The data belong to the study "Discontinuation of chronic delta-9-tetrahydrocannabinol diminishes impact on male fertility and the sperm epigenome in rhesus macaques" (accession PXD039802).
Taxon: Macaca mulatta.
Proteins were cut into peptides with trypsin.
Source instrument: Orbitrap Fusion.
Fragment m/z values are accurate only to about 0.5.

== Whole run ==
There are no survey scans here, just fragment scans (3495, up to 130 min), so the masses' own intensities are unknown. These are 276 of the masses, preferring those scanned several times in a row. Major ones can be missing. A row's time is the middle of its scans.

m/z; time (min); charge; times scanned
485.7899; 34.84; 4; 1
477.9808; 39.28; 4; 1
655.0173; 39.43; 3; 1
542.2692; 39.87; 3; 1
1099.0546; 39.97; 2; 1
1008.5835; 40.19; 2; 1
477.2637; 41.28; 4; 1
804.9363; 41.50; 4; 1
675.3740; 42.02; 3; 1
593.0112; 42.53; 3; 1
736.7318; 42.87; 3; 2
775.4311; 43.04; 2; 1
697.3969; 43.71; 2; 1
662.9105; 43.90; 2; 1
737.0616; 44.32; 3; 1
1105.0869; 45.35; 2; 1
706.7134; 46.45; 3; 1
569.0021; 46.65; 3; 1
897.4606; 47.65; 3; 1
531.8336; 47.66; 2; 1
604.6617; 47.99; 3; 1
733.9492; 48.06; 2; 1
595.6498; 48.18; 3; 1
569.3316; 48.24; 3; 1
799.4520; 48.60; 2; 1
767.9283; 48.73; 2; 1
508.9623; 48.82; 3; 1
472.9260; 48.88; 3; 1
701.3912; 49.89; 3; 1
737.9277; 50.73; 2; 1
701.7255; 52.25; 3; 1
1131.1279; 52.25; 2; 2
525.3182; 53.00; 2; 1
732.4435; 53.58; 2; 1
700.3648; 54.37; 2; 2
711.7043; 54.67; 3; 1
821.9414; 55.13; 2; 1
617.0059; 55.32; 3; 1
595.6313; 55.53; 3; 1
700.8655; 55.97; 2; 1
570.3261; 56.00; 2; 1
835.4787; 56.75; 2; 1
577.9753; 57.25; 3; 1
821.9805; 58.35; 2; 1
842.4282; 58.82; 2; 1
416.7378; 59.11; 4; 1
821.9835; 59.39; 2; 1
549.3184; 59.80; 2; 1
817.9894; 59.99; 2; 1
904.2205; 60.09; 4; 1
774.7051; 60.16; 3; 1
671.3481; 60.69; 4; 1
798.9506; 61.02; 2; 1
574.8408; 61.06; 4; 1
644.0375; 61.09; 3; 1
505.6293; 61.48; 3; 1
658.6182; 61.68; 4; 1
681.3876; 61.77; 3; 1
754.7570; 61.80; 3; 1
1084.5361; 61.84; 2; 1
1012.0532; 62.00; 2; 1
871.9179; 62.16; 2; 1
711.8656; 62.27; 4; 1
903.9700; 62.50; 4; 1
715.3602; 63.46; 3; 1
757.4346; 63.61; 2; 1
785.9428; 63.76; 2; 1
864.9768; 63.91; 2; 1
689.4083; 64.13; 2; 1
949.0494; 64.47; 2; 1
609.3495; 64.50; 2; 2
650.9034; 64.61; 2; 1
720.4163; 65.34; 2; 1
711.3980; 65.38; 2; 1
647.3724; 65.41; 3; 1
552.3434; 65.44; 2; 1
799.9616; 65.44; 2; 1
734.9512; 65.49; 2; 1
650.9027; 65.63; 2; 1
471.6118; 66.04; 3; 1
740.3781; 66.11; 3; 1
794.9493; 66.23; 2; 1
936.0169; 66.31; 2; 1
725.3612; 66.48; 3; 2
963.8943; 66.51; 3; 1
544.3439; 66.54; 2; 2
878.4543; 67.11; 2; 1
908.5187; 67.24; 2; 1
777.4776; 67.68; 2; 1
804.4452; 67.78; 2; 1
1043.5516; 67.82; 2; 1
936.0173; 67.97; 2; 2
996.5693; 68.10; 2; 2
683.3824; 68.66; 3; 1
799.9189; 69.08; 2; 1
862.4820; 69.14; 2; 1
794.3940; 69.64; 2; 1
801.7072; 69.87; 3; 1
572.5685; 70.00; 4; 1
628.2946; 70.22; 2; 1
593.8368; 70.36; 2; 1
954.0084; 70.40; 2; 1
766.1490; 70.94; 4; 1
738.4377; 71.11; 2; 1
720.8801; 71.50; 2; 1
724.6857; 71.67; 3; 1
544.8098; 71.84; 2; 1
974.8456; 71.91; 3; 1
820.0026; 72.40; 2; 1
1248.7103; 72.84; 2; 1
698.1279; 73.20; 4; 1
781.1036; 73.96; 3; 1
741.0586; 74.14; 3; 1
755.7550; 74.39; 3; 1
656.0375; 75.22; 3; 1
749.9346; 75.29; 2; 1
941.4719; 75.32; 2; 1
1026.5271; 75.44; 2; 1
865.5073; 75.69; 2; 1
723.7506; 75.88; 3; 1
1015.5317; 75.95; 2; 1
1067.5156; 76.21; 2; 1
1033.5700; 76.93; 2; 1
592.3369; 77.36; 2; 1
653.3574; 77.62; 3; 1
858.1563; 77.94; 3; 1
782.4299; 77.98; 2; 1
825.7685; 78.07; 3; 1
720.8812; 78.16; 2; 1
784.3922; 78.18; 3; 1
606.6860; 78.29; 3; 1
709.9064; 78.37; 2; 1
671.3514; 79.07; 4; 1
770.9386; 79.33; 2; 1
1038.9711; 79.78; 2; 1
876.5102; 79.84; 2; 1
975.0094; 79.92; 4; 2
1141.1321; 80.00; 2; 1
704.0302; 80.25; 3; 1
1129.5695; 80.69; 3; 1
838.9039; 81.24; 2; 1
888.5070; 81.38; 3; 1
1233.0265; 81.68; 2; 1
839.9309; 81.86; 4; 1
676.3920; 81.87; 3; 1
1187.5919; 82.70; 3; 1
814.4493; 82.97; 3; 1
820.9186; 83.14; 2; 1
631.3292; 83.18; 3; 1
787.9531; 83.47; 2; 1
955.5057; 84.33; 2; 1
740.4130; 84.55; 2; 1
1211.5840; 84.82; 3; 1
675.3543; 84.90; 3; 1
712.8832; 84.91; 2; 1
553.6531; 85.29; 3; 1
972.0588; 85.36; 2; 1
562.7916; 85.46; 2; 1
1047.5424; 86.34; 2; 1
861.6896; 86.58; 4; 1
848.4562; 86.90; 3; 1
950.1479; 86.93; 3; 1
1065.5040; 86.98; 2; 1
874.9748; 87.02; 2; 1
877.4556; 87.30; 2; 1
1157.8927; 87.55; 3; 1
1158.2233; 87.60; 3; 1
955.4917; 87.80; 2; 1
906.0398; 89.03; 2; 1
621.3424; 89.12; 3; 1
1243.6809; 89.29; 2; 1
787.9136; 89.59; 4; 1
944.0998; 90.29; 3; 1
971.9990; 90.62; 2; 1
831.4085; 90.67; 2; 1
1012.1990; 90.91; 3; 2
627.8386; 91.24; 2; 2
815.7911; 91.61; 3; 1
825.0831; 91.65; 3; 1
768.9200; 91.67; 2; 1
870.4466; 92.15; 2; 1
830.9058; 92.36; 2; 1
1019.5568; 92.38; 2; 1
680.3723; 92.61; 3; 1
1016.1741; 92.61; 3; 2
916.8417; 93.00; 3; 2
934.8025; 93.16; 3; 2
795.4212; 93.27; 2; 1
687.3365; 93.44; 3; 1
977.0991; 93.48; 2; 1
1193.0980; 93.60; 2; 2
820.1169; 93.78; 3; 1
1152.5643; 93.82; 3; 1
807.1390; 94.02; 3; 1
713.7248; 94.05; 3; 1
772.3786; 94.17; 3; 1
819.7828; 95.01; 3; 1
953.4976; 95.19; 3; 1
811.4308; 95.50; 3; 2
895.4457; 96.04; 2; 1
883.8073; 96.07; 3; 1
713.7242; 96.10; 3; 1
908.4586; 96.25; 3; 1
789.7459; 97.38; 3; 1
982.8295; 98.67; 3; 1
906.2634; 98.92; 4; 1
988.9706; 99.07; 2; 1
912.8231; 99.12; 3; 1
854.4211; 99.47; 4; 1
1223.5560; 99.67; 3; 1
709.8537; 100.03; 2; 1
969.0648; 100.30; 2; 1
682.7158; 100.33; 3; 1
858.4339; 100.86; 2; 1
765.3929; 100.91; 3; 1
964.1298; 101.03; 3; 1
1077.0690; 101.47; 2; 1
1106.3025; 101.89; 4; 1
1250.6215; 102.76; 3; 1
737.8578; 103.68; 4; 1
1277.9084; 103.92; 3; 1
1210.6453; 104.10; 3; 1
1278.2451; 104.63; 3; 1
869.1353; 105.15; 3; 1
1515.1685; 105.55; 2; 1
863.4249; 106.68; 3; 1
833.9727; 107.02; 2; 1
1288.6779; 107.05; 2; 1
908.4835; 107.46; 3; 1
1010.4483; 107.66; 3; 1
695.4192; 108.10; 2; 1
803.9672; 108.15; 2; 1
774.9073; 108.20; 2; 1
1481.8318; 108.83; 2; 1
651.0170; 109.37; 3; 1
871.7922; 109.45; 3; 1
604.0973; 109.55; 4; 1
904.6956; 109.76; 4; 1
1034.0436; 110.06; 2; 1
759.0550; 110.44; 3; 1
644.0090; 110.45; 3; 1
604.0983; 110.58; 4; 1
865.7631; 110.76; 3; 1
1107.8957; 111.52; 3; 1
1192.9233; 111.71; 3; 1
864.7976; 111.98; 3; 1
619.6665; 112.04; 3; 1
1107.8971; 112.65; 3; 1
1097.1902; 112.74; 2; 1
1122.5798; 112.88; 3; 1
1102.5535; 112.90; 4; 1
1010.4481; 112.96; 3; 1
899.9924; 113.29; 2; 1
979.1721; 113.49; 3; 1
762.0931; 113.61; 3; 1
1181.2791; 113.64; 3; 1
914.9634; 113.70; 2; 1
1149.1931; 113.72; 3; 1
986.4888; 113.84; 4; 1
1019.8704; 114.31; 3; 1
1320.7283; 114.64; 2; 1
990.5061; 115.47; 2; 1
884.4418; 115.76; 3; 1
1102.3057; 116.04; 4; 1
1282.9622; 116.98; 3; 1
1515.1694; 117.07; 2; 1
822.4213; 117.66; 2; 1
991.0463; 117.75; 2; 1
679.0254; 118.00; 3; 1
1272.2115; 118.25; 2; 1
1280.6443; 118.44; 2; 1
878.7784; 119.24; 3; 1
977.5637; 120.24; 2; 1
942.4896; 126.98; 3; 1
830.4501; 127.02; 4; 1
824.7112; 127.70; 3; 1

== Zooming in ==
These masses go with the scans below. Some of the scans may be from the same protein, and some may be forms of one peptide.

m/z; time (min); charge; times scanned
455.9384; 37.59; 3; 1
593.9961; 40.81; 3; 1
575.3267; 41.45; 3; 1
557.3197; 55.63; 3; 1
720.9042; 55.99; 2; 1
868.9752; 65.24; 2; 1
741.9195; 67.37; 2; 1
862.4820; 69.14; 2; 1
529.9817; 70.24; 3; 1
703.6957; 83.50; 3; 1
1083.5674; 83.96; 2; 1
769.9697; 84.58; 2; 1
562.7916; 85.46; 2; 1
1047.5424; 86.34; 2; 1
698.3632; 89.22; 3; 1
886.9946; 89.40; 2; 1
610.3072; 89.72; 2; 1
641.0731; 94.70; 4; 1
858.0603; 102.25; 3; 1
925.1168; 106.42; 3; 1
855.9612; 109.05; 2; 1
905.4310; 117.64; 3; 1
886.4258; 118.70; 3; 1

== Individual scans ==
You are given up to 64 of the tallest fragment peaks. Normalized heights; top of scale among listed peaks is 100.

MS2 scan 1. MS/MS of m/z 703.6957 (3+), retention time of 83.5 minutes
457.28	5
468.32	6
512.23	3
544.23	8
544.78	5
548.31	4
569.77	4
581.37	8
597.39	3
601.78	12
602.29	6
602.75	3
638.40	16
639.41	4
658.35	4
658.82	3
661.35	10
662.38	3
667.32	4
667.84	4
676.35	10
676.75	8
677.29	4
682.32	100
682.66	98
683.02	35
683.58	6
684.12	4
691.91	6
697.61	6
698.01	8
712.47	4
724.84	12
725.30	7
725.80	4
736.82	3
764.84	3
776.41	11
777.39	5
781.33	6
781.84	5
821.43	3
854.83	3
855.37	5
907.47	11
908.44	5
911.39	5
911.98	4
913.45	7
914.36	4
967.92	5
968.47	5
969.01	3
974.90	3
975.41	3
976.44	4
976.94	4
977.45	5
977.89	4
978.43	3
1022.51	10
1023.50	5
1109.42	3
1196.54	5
Proposed sequence: [TMTpro]-YLGPGDDSSHDLM[Oxidation]LLR - confident, 99%
Source protein: Prostate-specific antigen (KLK3, P33619)
Peak identities: 468.32 (b1), 544.23 (y9 2+), 548.31 (y4), 581.37 (b2), 601.78 (y10 2+), 638.40 (b3), 639.41 (b3 M+1), 661.35 (y5), 662.38 (y5 M+1), 667.32 (b10 2+), 724.84 (b11 2+), 764.84 (y14 2+), 776.41 (y6), 777.39 (y6 M+1), 781.33 (b12 2+), 821.43 (y15 2+), 907.47 (b6), 908.44 (b6 M+1), 911.39 (b14 2+), 913.45 (y7), 914.36 (y7 M+1), 1022.51 (b7), 1023.50 (b7 M+1), 1196.54 (b9)

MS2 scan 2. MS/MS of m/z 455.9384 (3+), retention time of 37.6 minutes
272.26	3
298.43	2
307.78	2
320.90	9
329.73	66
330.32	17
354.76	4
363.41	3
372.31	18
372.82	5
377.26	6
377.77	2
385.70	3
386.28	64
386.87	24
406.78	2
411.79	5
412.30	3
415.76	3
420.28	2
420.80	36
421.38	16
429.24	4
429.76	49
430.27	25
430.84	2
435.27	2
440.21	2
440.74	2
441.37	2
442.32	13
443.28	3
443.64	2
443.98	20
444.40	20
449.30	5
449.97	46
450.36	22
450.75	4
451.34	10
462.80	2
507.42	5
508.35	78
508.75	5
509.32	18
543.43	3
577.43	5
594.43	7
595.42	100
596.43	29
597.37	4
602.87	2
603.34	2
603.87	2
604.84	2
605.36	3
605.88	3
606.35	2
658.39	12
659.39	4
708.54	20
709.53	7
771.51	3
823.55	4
Proposed sequence: [TMTpro]-HTDLSGK[TMTpro] - confident, 99%
Source protein: Pentraxin family member (APCS, F7H1V9)
Peak identities: 329.73 (b3 2+), 354.76 (y4 2+), 386.28 (b4 2+), 412.30 (y5 2+), 420.80 (b5-H2O 2+), 429.76 (b5 2+), 442.32 (b1), 443.28 (b1 M+1), 449.97 (precursor-H2O 3+), 451.34 (y1), 508.35 (y2), 543.43 (b2), 577.43 (y3-H2O), 595.42 (y3), 596.43 (y3 M+1), 658.39 (b3), 659.39 (b3 M+1), 708.54 (y4), 709.53 (y4 M+1), 771.51 (b4), 823.55 (y5)

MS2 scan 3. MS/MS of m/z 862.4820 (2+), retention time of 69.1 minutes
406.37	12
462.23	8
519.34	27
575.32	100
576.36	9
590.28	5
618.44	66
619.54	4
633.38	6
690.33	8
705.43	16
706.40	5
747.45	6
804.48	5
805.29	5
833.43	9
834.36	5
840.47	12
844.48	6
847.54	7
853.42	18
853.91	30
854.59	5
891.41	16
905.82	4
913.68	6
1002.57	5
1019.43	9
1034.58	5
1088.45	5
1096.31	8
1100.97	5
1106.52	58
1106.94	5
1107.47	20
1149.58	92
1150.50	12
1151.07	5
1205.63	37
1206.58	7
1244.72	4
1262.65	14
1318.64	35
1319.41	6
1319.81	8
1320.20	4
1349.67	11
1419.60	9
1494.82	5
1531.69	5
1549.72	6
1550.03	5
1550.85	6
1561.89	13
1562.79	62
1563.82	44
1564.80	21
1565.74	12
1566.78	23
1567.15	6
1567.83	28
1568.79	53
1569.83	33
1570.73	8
Proposed sequence: [TMTpro]-TLVSQSNDLSSLR - confident, 99%
Source protein: Sperm acrosome associated 9 (EGK_07253, A0A8J8YDQ9)
Peak identities: 406.37 (b1), 462.23 (y4), 519.34 (b2), 575.32 (y5), 576.36 (y5 M+1), 590.28 (a3), 618.44 (b3), 619.54 (b3 M+1), 690.33 (y6), 705.43 (b4), 706.40 (b4 M+1), 804.48 (y7), 833.43 (b5), 834.36 (b5 M+1), 853.91 (precursor-H2O 2+), 891.41 (y8), 1002.57 (y9-NH3), 1019.43 (y9), 1034.58 (b7), 1088.45 (y10-H2O), 1106.52 (y10), 1149.58 (b8), 1150.50 (b8 M+1), 1205.63 (y11), 1206.58 (y11 M+1), 1244.72 (b9-H2O), 1262.65 (b9), 1318.64 (y12), 1349.67 (b10), 1549.72 (b12)

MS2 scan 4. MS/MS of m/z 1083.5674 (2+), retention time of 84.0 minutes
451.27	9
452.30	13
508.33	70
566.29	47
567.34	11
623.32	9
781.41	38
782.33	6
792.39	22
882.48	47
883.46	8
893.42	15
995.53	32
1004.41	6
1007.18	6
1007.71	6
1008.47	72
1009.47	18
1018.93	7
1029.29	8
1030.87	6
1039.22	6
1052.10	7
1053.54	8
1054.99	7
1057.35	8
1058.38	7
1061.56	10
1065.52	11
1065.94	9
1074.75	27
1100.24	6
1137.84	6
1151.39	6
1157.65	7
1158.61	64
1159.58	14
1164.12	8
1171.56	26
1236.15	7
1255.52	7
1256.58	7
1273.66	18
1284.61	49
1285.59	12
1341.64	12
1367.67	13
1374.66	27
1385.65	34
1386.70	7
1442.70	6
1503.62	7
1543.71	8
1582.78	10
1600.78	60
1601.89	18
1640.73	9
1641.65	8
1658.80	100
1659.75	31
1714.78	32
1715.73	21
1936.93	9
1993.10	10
Proposed sequence: [TMTpro]-FNPETDYLTGTDGK[TMTpro] - confident, 99%
Source protein: Aconitate hydratase, mitochondrial (ACO2, A0A1D5RC78)
Peak identities: 451.27 (y1), 452.30 (b1), 508.33 (y2), 566.29 (b2), 567.34 (b2 M+1), 623.32 (y3), 781.41 (y5), 782.33 (y5 M+1), 792.39 (b4), 882.48 (y6), 883.46 (y6 M+1), 893.42 (b5), 995.53 (y7), 1008.47 (b6), 1009.47 (b6 M+1), 1074.75 (precursor-H2O 2+), 1158.61 (y8), 1159.58 (y8 M+1), 1171.56 (b7), 1255.52 (y9-H2O), 1273.66 (y9), 1284.61 (b8), 1285.59 (b8 M+1), 1367.67 (b9-H2O), 1374.66 (y10), 1385.65 (b9), 1386.70 (b9 M+1), 1442.70 (b10), 1503.62 (y11), 1543.71 (b11), 1582.78 (y12-H2O), 1600.78 (y12), 1601.89 (y12 M+1), 1640.73 (b12-H2O), 1658.80 (b12), 1659.75 (b12 M+1), 1714.78 (y13)

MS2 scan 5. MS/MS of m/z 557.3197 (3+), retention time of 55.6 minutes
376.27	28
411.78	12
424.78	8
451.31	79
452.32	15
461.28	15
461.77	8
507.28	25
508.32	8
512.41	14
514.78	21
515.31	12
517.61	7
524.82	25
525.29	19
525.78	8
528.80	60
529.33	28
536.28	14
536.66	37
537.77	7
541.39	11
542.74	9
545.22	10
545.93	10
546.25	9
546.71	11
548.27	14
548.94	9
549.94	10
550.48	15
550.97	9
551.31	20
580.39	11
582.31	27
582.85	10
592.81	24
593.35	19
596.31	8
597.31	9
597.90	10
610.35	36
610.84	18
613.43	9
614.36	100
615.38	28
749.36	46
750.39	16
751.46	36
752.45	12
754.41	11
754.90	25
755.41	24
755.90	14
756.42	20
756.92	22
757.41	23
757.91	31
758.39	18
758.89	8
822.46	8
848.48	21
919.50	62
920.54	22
Proposed sequence: [TMTpro]-SDLEVAHYK[TMTpro] - confident, 99%
Source protein: Complement component C8 beta chain (EGK_00817, G7MH97)
Peak identities: 411.78 (y4 2+), 424.78 (b5 2+), 451.31 (y1), 452.32 (y1 M+1), 461.28 (y5 2+), 507.28 (b2), 508.32 (b2 M+1), 528.80 (b7 2+), 582.31 (y7 2+), 596.31 (y2-H2O), 597.31 (y2-NH3), 610.35 (b8 2+), 614.36 (y2), 615.38 (y2 M+1), 749.36 (b4), 750.39 (b4 M+1), 751.46 (y3), 752.45 (y3 M+1), 822.46 (y4), 848.48 (b5), 919.50 (b6), 920.54 (b6 M+1)

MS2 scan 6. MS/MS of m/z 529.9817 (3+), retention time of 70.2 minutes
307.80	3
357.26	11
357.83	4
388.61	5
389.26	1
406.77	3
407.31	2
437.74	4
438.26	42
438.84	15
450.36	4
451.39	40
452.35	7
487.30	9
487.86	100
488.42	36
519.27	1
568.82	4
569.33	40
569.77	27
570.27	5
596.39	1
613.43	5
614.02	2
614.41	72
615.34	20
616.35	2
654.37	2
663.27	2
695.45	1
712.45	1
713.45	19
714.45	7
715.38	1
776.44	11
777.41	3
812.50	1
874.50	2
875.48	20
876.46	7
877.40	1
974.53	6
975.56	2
Proposed sequence: [TMTpro]-DNELVVYK[TMTpro] - confident, 99%
Source protein: Pentraxin family member (APCS, F7H1V9)
Peak identities: 307.80 (y2 2+), 357.26 (y3 2+), 406.77 (y4 2+), 438.26 (b5 2+), 451.39 (y1), 452.35 (y1 M+1), 487.86 (b6 2+), 569.33 (b7 2+), 614.41 (y2), 615.34 (y2 M+1), 663.27 (b3), 713.45 (y3), 714.45 (y3 M+1), 776.44 (b4), 777.41 (b4 M+1), 812.50 (y4), 875.48 (b5), 876.46 (b5 M+1), 974.53 (b6), 975.56 (b6 M+1)

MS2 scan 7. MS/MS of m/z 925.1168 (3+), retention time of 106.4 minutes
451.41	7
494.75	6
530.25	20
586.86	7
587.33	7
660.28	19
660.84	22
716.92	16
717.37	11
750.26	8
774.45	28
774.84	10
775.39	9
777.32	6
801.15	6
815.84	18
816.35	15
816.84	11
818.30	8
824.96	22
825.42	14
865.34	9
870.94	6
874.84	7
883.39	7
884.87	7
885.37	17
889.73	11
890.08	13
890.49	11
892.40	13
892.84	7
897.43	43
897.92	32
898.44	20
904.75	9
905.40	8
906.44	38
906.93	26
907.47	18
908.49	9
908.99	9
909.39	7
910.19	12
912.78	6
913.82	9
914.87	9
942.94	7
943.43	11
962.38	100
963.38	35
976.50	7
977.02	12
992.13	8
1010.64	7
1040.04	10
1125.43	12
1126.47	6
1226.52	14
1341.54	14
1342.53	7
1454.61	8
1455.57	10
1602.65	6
Proposed sequence: [TMTpro]-DNFHGLAIFLDTYPN[Deamidated]DETTER - probable, 95%
Source protein: Lectin, mannose binding 2 (LMAN2, A0A5F7ZHW5)
Peak identities: 494.75 (b6 2+), 530.25 (b7 2+), 586.86 (b8 2+), 660.84 (b9 2+), 716.92 (b10 2+), 750.26 (y6), 774.45 (b11 2+), 818.30 (b4), 824.96 (b12 2+), 865.34 (y7), 897.43 (b13-H2O 2+), 906.44 (b13 2+), 962.38 (y8), 963.38 (y8 M+1), 1125.43 (y9), 1126.47 (y9 M+1), 1226.52 (y10), 1341.54 (y11), 1342.53 (y11 M+1), 1454.61 (y12)

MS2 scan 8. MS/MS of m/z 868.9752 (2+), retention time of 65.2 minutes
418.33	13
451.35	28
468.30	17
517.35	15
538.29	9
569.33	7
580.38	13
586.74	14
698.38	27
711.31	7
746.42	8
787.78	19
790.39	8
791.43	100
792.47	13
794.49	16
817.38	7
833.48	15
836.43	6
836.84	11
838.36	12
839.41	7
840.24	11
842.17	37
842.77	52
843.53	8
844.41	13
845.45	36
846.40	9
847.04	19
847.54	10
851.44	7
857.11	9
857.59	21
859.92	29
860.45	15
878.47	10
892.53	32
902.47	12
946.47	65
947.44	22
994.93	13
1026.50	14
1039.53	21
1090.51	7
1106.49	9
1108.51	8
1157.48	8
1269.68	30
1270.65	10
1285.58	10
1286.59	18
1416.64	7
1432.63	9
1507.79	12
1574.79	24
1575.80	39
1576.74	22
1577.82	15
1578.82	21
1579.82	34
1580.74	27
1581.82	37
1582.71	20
Proposed sequence: [TMTpro]-YTEFTPNEK[TMTpro] - confident, 99%
Source protein: Beta-2-microglobulin (B2M, Q6V7J5)
Peak identities: 451.35 (y1), 468.30 (b1), 569.33 (b2), 580.38 (y2), 698.38 (b3), 791.43 (y4), 792.47 (y4 M+1), 817.38 (a4), 845.45 (b4), 846.40 (b4 M+1), 859.92 (precursor-H2O 2+), 892.53 (y5), 946.47 (b5), 947.44 (b5 M+1), 1039.53 (y6), 1157.48 (b7), 1269.68 (y8), 1270.65 (y8 M+1), 1286.59 (b8)

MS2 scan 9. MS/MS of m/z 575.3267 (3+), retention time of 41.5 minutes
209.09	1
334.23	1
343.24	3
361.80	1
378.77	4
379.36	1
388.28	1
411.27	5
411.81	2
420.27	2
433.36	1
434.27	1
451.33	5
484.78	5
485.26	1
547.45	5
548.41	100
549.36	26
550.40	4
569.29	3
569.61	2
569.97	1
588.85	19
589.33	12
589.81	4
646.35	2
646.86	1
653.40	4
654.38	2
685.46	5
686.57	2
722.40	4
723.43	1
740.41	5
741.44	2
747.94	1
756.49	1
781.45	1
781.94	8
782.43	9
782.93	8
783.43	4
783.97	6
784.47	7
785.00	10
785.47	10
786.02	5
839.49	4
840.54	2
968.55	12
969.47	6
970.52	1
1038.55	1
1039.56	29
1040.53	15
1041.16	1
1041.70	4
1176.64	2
Proposed sequence: [TMTpro]-QGYSVEAHPK[TMTpro] - confident, 99%
Source protein: Pentraxin family member (APCS, F7H1V9)
Peak identities: 343.24 (y3 2+), 378.77 (y4 2+), 411.27 (b5-H2O 2+), 451.33 (y1), 484.78 (b6 2+), 548.41 (y2), 549.36 (y2 M+1), 588.85 (b8 2+), 653.40 (b3), 654.38 (b3 M+1), 685.46 (y3), 686.57 (y3 M+1), 722.40 (b4-H2O), 723.43 (b4-H2O M+1), 740.41 (b4), 741.44 (b4 M+1), 839.49 (b5), 840.54 (b5 M+1), 968.55 (b6), 969.47 (b6 M+1), 1039.56 (b7), 1040.53 (b7 M+1), 1176.64 (b8)

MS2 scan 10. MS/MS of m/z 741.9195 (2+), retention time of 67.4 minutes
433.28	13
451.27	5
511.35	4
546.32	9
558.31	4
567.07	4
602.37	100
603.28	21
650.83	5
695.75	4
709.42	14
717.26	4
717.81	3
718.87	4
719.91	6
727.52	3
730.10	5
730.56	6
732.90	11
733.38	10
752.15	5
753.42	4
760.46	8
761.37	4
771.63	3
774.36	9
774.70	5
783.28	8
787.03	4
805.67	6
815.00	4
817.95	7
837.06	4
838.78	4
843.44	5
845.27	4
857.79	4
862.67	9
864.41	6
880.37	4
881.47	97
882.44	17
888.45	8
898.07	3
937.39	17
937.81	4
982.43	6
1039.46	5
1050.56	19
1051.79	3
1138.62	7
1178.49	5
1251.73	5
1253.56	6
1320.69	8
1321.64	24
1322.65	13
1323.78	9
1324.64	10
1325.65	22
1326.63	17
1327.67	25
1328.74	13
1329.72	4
Proposed sequence: [TMTpro]-QLYGDTGVLGR - confident, 99%
Source protein: Complement component C8 gamma chain (C8G, F7GRA6)
Peak identities: 433.28 (b1), 546.32 (b2), 602.37 (y6), 603.28 (y6 M+1), 709.42 (b3), 732.90 (precursor-H2O 2+), 774.36 (y8), 864.41 (b5-NH3), 881.47 (b5), 882.44 (b5 M+1), 937.39 (y9), 982.43 (b6), 1039.46 (b7), 1050.56 (y10), 1138.62 (b8), 1251.73 (b9)

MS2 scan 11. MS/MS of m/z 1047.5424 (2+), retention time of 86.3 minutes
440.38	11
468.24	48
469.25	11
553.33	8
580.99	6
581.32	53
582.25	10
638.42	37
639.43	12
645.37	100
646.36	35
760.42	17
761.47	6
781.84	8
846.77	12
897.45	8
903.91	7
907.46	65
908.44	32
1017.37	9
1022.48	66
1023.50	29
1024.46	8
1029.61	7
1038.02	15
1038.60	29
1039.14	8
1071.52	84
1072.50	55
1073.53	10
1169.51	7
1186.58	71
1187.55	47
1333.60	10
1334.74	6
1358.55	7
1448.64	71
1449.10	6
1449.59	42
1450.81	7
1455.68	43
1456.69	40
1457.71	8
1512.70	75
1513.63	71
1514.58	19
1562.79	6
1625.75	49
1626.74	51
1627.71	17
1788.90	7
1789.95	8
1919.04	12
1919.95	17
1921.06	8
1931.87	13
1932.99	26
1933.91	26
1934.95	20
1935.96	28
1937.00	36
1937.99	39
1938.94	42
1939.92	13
Proposed sequence: [TMTpro]-YLGPGDDSSHDLMLLR picked at isotope +1 - confident, 99%
Source protein: Prostate-specific antigen (KLK3, P33619)
Peak identities: 440.38 (a1), 468.24 (b1), 469.25 (b1 M+1), 553.33 (a2), 581.32 (b2), 582.25 (b2 M+1), 638.42 (b3), 639.43 (b3 M+1), 645.37 (y5), 646.36 (y5 M+1), 760.42 (y6), 761.47 (y6 M+1), 781.84 (b12 2+), 846.77 (b13 2+), 897.45 (y7), 903.91 (b14 2+), 907.46 (b6), 908.44 (b6 M+1), 1022.48 (b7), 1023.50 (b7 M+1), 1038.02 (precursor-H2O 2+), 1071.52 (y9), 1072.50 (y9 M+1), 1169.51 (y10-NH3), 1186.58 (y10), 1187.55 (y10 M+1), 1333.60 (b10), 1334.74 (b10 M+1), 1358.55 (y12), 1448.64 (b11), 1455.68 (y13), 1456.69 (y13 M+1), 1512.70 (y14), 1513.63 (y14 M+1), 1625.75 (y15), 1626.74 (y15 M+1), 1788.90 (b14-NH3), 1789.95 (b14-NH3 M+1), 1919.04 (b15), 1919.95 (b15 M+1)

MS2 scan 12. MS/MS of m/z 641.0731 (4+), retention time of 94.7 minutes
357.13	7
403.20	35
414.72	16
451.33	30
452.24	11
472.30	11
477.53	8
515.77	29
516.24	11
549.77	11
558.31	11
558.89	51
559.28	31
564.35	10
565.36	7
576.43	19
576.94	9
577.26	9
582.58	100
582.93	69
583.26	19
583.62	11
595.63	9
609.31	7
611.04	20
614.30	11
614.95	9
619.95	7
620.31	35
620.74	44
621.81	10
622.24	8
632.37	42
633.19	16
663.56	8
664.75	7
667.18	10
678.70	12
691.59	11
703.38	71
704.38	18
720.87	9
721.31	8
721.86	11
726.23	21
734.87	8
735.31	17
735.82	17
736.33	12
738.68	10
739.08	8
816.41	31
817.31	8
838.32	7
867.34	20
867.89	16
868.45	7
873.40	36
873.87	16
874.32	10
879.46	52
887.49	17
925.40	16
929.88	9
Proposed sequence: [TMTpro]-IGTHN[Deamidated]GTFHC[Carbamidomethyl]DEALAC[Carbamidomethyl]ALLR - probable, 95%
Source protein: MYG1 protein (C12orf10, H9EWT3)
Peak identities: 357.13 (b4 2+), 414.72 (b5 2+), 472.30 (y4), 576.43 (b3), 582.58 (b13 3+), 614.30 (y5-H2O), 620.31 (b14 3+), 632.37 (y5), 633.19 (y5 M+1), 703.38 (y6), 704.38 (y6 M+1), 816.41 (y7), 817.31 (y7 M+1), 838.32 (b12 2+), 867.89 (y15 2+), 873.40 (b13 2+), 887.49 (y8), 925.40 (y16 2+), 929.88 (b14 2+)

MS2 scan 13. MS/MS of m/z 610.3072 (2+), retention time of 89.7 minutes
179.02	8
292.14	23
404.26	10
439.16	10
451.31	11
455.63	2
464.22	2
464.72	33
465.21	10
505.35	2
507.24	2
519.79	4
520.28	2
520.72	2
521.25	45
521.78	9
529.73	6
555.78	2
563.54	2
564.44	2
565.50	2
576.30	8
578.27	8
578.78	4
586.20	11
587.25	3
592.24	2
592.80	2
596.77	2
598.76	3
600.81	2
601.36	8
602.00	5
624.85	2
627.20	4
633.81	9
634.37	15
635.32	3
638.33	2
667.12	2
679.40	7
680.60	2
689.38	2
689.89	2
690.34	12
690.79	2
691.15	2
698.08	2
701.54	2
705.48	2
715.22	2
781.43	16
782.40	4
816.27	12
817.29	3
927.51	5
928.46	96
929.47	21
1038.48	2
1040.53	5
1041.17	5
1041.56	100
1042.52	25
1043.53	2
Proposed sequence: [TMTpro]-VTEFM[Oxidation]LC[Carbamidomethyl] - confident, 99%
Source protein: a variant or close relative of Prostate-specific antigen (KLK3, P33619)
Peak identities: 179.02 (y1), 292.14 (y2), 404.26 (b1), 439.16 (y3), 505.35 (b2), 586.20 (y4), 587.25 (y4 M+1), 601.36 (precursor-H2O 2+), 634.37 (b3), 635.32 (b3 M+1), 715.22 (y5), 781.43 (b4), 782.40 (b4 M+1), 816.27 (y6), 817.29 (y6 M+1), 928.46 (b5), 929.47 (b5 M+1), 1041.56 (b6), 1042.52 (b6 M+1)

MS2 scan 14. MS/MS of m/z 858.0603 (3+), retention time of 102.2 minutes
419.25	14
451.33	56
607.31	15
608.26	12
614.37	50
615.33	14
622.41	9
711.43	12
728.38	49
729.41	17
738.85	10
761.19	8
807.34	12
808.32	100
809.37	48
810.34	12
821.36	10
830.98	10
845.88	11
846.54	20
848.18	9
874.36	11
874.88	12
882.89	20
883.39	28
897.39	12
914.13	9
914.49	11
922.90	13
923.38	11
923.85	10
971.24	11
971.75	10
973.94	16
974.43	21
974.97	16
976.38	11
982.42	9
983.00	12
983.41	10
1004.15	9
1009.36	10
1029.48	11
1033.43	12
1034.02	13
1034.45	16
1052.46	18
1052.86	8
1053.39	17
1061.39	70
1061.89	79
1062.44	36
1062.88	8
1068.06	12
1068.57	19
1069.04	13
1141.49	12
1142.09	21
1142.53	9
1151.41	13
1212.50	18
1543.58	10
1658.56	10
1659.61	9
Proposed sequence: [TMTpro]-DSDWPFC[Carbamidomethyl]SDEDWNYK[TMTpro] - confident, 99%
Source protein: Fibrinogen alpha chain (FGA, F6UZ60)
Peak identities: 451.33 (y1), 614.37 (y2), 615.33 (y2 M+1), 622.41 (b3), 728.38 (y3), 729.41 (y3 M+1), 808.32 (b4), 809.37 (b4 M+1), 883.39 (y11 2+), 914.49 (y4), 922.90 (b12 2+), 976.38 (y12 2+), 1029.48 (y5), 1033.43 (y13 2+), 1034.45 (b6-H2O), 1052.46 (b6), 1061.89 (b14 2+), 1068.06 (y14-H2O 2+), 1141.49 (y6-NH3), 1212.50 (b7), 1543.58 (b10), 1658.56 (b11), 1659.61 (b11 M+1)

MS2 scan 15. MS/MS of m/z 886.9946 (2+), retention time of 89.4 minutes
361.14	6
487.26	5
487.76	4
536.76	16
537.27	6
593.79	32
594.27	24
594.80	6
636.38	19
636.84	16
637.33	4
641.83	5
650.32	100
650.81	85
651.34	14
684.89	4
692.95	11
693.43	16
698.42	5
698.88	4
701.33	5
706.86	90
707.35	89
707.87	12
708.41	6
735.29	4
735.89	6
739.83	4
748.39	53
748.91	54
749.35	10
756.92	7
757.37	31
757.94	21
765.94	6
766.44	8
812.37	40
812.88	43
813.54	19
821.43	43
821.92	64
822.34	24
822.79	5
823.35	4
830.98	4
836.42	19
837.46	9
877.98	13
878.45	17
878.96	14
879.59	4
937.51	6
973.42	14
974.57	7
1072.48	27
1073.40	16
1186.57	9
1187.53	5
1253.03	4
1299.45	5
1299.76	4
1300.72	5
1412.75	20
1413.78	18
Proposed sequence: [TMTpro]-ESVTDHVNLITQL - confident, 99%
Source protein: Pentraxin family member (APCS, F7H1V9)
Peak identities: 361.14 (y3), 536.76 (b7 2+), 593.79 (b8 2+), 650.32 (b9 2+), 693.43 (a4), 701.33 (y6), 706.86 (b10 2+), 757.37 (b11 2+), 821.43 (b12 2+), 836.42 (b5), 837.46 (b5 M+1), 877.98 (precursor-H2O 2+), 878.96 (precursor-NH3 2+), 937.51 (y8), 973.42 (b6), 974.57 (b6 M+1), 1072.48 (b7), 1073.40 (b7 M+1), 1186.57 (b8), 1187.53 (b8 M+1), 1299.76 (b9), 1412.75 (b10), 1413.78 (b10 M+1)

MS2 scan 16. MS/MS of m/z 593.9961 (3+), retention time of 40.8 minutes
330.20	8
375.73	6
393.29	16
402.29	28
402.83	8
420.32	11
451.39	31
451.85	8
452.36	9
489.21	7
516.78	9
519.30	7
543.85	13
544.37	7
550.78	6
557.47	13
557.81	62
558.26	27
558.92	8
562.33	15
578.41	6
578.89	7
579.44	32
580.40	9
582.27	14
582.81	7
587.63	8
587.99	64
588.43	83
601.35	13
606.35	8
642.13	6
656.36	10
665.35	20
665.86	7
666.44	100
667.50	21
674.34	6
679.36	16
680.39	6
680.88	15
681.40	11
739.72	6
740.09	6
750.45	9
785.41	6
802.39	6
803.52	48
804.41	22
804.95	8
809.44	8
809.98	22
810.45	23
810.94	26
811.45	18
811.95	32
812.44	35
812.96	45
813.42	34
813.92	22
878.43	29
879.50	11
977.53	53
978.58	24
Proposed sequence: [TMTpro]-DVC[Carbamidomethyl]AQVHSQK[TMTpro] - confident, 99%
Source protein: Prostate-specific antigen (KLK3, P33619)
Peak identities: 402.29 (y4 2+), 420.32 (b1), 451.39 (y1), 451.85 (y5 2+), 489.21 (b6 2+), 519.30 (b2), 557.81 (b7 2+), 579.44 (y2), 580.40 (y2 M+1), 587.99 (precursor-H2O 3+), 601.35 (b8 2+), 656.36 (b9-H2O 2+), 665.35 (b9 2+), 666.44 (y3), 667.50 (y3 M+1), 679.36 (b3), 680.39 (b3 M+1), 680.88 (y9 2+), 750.45 (b4), 785.41 (y4-H2O), 803.52 (y4), 804.41 (y4 M+1), 878.43 (b5), 879.50 (b5 M+1), 977.53 (b6), 978.58 (b6 M+1)

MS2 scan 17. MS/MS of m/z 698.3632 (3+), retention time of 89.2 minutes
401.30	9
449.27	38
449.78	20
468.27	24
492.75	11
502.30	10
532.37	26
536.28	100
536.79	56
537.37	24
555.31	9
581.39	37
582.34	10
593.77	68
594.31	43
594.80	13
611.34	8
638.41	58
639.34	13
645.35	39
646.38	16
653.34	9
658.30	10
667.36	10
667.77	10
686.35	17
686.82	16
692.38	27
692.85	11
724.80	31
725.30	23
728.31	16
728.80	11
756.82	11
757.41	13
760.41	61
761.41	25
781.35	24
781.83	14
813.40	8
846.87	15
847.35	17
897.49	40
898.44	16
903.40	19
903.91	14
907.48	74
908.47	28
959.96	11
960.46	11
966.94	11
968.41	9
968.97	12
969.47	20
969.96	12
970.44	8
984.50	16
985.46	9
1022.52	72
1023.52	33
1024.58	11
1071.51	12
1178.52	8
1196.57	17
Relative to scan 1, this peptide measures about 16.00 Da lighter. Shared peaks include that scan's b2, b3, b6, b7, b9, b10 2+, b11 2+ and b12 2+. Moved by the same mass, divided by the ion's charge: that scan's b14 2+ to 903.40, y4 to 532.37, y5 to 645.35, y6 to 760.41, y7 to 897.49.
Proposed sequence: [TMTpro]-YLGPGDDSSHDLMLLR - confident, 99%
Source protein: Prostate-specific antigen (KLK3, P33619)
Peak identities: 401.30 (y3), 449.27 (y7 2+), 468.27 (b1), 492.75 (y8 2+), 532.37 (y4), 536.28 (y9 2+), 555.31 (b8 2+), 581.39 (b2), 582.34 (b2 M+1), 593.77 (y10 2+), 638.41 (b3), 639.34 (b3 M+1), 645.35 (y5), 646.38 (y5 M+1), 658.30 (b10-H2O 2+), 667.36 (b10 2+), 692.38 (precursor-H2O 3+), 724.80 (b11 2+), 728.31 (y13 2+), 756.82 (y14 2+), 760.41 (y6), 761.41 (y6 M+1), 781.35 (b12 2+), 813.40 (y15 2+), 847.35 (b13 2+), 897.49 (y7), 898.44 (y7 M+1), 903.40 (b14 2+), 907.48 (b6), 908.47 (b6 M+1), 959.96 (b15 2+), 984.50 (y8), 985.46 (y8 M+1), 1022.52 (b7), 1023.52 (b7 M+1), 1071.51 (y9), 1178.52 (b9-H2O), 1196.57 (b9)

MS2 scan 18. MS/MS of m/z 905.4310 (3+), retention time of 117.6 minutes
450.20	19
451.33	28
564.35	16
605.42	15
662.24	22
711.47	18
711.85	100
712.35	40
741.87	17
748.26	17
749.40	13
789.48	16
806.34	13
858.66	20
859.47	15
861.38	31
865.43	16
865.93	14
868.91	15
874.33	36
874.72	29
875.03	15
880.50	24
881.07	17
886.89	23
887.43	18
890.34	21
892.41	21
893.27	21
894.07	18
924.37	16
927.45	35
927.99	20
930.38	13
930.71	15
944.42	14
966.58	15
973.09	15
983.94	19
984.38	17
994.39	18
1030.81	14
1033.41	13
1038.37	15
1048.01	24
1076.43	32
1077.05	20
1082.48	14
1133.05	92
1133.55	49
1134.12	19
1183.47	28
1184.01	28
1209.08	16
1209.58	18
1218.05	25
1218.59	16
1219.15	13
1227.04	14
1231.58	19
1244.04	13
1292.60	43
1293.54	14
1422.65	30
Proposed sequence: [TMTpro]-STC[Carbamidomethyl]SGDSGGPLVC[Carbamidomethyl]DGVLQGITSWG - possible, 60%; or other - possible, 40%
Source protein: Prostate-specific antigen (KLK3, P33619), if the peptide is right
Peak identities: 450.20 (y4), 711.85 (b12 2+), 748.26 (y7), 861.38 (y8), 927.45 (b16 2+), 983.94 (b17 2+), 1038.37 (b8-H2O), 1048.01 (b18 2+), 1076.43 (b19 2+), 1133.05 (b20 2+), 1183.47 (b21 2+), 1227.04 (b22 2+), 1292.60 (y12), 1293.54 (y12 M+1), 1422.65 (b12)

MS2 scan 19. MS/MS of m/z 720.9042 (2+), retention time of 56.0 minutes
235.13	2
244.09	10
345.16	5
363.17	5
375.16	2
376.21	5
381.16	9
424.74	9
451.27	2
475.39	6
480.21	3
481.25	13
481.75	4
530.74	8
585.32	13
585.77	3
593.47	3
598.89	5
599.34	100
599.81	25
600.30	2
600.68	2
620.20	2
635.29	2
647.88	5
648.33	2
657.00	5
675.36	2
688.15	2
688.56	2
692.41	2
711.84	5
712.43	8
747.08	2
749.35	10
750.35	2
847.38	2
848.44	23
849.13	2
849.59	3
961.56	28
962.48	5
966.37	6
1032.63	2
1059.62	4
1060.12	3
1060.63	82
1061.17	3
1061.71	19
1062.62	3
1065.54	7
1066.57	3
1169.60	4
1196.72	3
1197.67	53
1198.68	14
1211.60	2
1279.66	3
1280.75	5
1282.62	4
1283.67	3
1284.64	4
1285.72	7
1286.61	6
Proposed sequence: [TMTpro]-AVC[Carbamidomethyl]GGVLVHPQ - confident, 99%
Source protein: Prostate-specific antigen (KLK3, P33619)
Peak identities: 244.09 (y2), 363.17 (y3-H2O), 375.16 (y7 2+), 376.21 (b1), 381.16 (y3), 475.39 (b2), 480.21 (y4), 599.34 (b9 2+), 635.29 (b3), 711.84 (precursor-H2O 2+), 749.35 (b5 or y7), 848.44 (b6), 961.56 (b7), 962.48 (b7 M+1), 966.37 (y9), 1060.63 (b8), 1065.54 (y10), 1066.57 (y10 M+1), 1197.67 (b9), 1198.68 (b9 M+1)

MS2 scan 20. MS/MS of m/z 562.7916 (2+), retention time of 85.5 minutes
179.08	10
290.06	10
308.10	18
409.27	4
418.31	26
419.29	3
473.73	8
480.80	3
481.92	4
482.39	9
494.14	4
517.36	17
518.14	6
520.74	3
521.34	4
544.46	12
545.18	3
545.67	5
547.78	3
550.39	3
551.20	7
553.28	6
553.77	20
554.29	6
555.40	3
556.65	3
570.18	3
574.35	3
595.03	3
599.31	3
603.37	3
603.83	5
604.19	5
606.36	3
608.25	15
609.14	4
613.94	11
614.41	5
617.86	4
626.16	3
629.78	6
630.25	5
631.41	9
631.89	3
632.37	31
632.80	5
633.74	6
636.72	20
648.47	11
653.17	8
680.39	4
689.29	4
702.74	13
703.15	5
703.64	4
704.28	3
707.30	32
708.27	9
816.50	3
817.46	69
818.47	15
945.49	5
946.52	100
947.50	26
Proposed sequence: [TMTpro]-IVGGWEC[Carbamidomethyl] - confident, 99%
Source protein: Prostate-specific antigen (KLK3, P33619)
Peak identities: 179.08 (y1), 290.06 (y2-H2O), 308.10 (y2), 418.31 (b1), 419.29 (b1 M+1), 494.14 (y3), 517.36 (b2), 551.20 (y4), 553.77 (precursor-H2O 2+), 574.35 (b3), 608.25 (y5), 609.14 (y5 M+1), 631.41 (b4), 689.29 (y6-H2O), 707.30 (y6), 708.27 (y6 M+1), 817.46 (b5), 818.47 (b5 M+1), 946.52 (b6), 947.50 (b6 M+1)

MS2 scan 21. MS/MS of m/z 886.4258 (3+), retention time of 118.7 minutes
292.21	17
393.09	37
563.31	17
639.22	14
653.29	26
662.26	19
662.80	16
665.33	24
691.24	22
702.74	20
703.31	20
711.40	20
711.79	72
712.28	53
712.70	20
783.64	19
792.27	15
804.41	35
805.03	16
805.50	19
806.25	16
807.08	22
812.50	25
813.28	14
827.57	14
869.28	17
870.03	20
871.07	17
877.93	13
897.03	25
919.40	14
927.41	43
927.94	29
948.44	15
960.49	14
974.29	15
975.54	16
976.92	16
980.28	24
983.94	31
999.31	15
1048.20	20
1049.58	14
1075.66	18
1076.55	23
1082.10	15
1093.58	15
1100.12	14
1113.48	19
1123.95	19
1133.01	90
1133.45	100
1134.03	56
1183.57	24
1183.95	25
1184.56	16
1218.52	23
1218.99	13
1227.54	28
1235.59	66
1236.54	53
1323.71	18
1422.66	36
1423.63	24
Proposed sequence: [TMTpro]-STC[Carbamidomethyl]SGDSGGPLVC[Carbamidomethyl]DGVLQGITSW - confident, 99%
Source protein: Prostate-specific antigen (KLK3, P33619)
Peak identities: 292.21 (y2), 393.09 (y3), 563.31 (y5), 653.29 (b3), 662.26 (b11 2+), 691.24 (y6), 711.79 (b12 2+), 804.41 (y7), 877.93 (b15 2+), 927.41 (b16 2+), 960.49 (y9), 983.94 (b17 2+), 999.31 (b7), 1048.20 (b18 2+), 1075.66 (y10), 1076.55 (b19 2+), 1113.48 (b9), 1133.45 (b20 2+), 1183.57 (b21 2+), 1227.54 (b22 2+), 1235.59 (y11), 1236.54 (y11 M+1), 1323.71 (b11), 1422.66 (b12), 1423.63 (b12 M+1)

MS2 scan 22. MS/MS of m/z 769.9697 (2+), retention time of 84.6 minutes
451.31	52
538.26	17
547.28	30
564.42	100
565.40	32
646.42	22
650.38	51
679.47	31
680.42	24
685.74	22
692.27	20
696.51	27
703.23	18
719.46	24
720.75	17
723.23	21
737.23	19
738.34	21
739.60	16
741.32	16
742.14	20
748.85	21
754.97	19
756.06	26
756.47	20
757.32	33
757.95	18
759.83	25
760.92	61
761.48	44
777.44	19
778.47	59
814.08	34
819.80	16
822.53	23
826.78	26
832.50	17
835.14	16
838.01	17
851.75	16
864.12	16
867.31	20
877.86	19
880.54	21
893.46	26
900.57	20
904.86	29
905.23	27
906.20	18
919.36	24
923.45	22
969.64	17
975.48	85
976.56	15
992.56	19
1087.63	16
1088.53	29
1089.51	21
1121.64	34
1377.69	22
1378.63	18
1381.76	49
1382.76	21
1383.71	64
Proposed sequence: [TMTpro]-LEVDVDIK[TMTpro] - confident, 99%
Source protein: Fibrinogen alpha chain (FGA, F6UZ60)
Peak identities: 451.31 (y1), 547.28 (b2), 564.42 (y2), 565.40 (y2 M+1), 646.42 (b3), 679.47 (y3), 760.92 (precursor-H2O 2+), 778.47 (y4), 832.50 (a5), 893.46 (y5), 975.48 (b6), 976.56 (b6 M+1), 992.56 (y6), 1088.53 (b7), 1089.51 (b7 M+1), 1121.64 (y7)

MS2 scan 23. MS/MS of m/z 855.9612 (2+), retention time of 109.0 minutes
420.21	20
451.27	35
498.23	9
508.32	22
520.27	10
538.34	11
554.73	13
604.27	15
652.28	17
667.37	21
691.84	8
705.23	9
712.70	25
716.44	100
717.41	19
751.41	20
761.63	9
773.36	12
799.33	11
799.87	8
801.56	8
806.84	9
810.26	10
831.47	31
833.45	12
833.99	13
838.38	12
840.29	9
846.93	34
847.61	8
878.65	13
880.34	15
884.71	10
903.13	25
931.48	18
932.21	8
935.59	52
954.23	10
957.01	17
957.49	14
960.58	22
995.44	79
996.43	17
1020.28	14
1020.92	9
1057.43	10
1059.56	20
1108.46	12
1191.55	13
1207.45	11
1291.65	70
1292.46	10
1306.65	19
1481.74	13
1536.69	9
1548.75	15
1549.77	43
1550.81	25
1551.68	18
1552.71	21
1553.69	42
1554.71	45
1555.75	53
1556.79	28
Proposed sequence: [TMTpro]-DTMVEDLVVMVR - confident, 99%
Source protein: Complement component C8 beta chain (EGK_00817, G7MH97)
Peak identities: 420.21 (b1), 652.28 (b3), 716.44 (y6), 717.41 (y6 M+1), 751.41 (b4), 831.47 (y7), 846.93 (precursor-H2O 2+), 880.34 (b5), 960.58 (y8), 995.44 (b6), 996.43 (b6 M+1), 1059.56 (y9), 1108.46 (b7), 1207.45 (b8), 1291.65 (y11), 1292.46 (y11 M+1), 1306.65 (b9), 1536.69 (b11)

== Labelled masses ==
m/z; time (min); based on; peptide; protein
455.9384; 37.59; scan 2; [TMTpro]-HTDLSGK[TMTpro]; APCS
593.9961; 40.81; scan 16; [TMTpro]-DVC[Carbamidomethyl]AQVHSQK[TMTpro]; KLK3
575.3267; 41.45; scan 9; [TMTpro]-QGYSVEAHPK[TMTpro]; APCS
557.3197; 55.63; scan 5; [TMTpro]-SDLEVAHYK[TMTpro]; Complement component C8 beta chain (G7MH97)
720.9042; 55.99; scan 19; [TMTpro]-AVC[Carbamidomethyl]GGVLVHPQ; KLK3
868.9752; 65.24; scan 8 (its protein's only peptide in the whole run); [TMTpro]-YTEFTPNEK[TMTpro]; B2M (rests on one peptide)
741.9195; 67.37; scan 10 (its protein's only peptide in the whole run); [TMTpro]-QLYGDTGVLGR; C8G (rests on one peptide)
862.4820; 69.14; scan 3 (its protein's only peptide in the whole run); [TMTpro]-TLVSQSNDLSSLR; Sperm acrosome associated 9 (A0A8J8YDQ9) (rests on one peptide)
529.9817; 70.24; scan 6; [TMTpro]-DNELVVYK[TMTpro]; APCS
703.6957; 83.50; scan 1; [TMTpro]-YLGPGDDSSHDLM[Oxidation]LLR; KLK3
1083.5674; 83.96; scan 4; [TMTpro]-FNPETDYLTGTDGK[TMTpro]; ACO2
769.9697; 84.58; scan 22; [TMTpro]-LEVDVDIK[TMTpro]; FGA
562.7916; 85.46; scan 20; [TMTpro]-IVGGWEC[Carbamidomethyl]; KLK3
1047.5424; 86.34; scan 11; [TMTpro]-YLGPGDDSSHDLMLLR picked at isotope +1; KLK3
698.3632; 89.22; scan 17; [TMTpro]-YLGPGDDSSHDLMLLR; KLK3
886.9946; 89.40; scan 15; [TMTpro]-ESVTDHVNLITQL; APCS
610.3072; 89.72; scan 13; [TMTpro]-VTEFM[Oxidation]LC[Carbamidomethyl]; a variant or close relative of KLK3
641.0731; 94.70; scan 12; [TMTpro]-IGTHN[Deamidated]GTFHC[Carbamidomethyl]DEALAC[Carbamidomethyl]ALLR; C12orf10
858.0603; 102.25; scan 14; [TMTpro]-DSDWPFC[Carbamidomethyl]SDEDWNYK[TMTpro]; FGA
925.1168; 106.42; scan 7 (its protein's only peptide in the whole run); [TMTpro]-DNFHGLAIFLDTYPN[Deamidated]DETTER; LMAN2 (rests on one peptide)
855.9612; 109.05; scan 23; [TMTpro]-DTMVEDLVVMVR; Complement component C8 beta chain (G7MH97)
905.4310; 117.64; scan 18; [TMTpro]-STC[Carbamidomethyl]SGDSGGPLVC[Carbamidomethyl]DGVLQGITSWG (uncertain); KLK3, if the peptide is right
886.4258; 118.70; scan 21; [TMTpro]-STC[Carbamidomethyl]SGDSGGPLVC[Carbamidomethyl]DGVLQGITSW; KLK3

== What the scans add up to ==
- Scans 1, 11, 13, 16, 17, 19, 20 and 21: 6 peptides of Prostate-specific antigen (KLK3, P33619) or of its close relatives. Scan 18 may belong here too.
- Scans 2, 6, 9 and 15: 4 peptides of Pentraxin family member (APCS, F7H1V9). These scans cover residues 20-26, 33-45, 77-84 and 140-149 of its 223 residues.
- Scans 5 and 23: 2 peptides of Complement component C8 beta chain (EGK_00817, G7MH97). These scans cover residues 297-305 and 417-428 of its 591 residues.
- Scans 14 and 22: 2 peptides of Fibrinogen alpha chain (FGA, F6UZ60). These scans cover residues 76-90 and 196-203 of its 928 residues.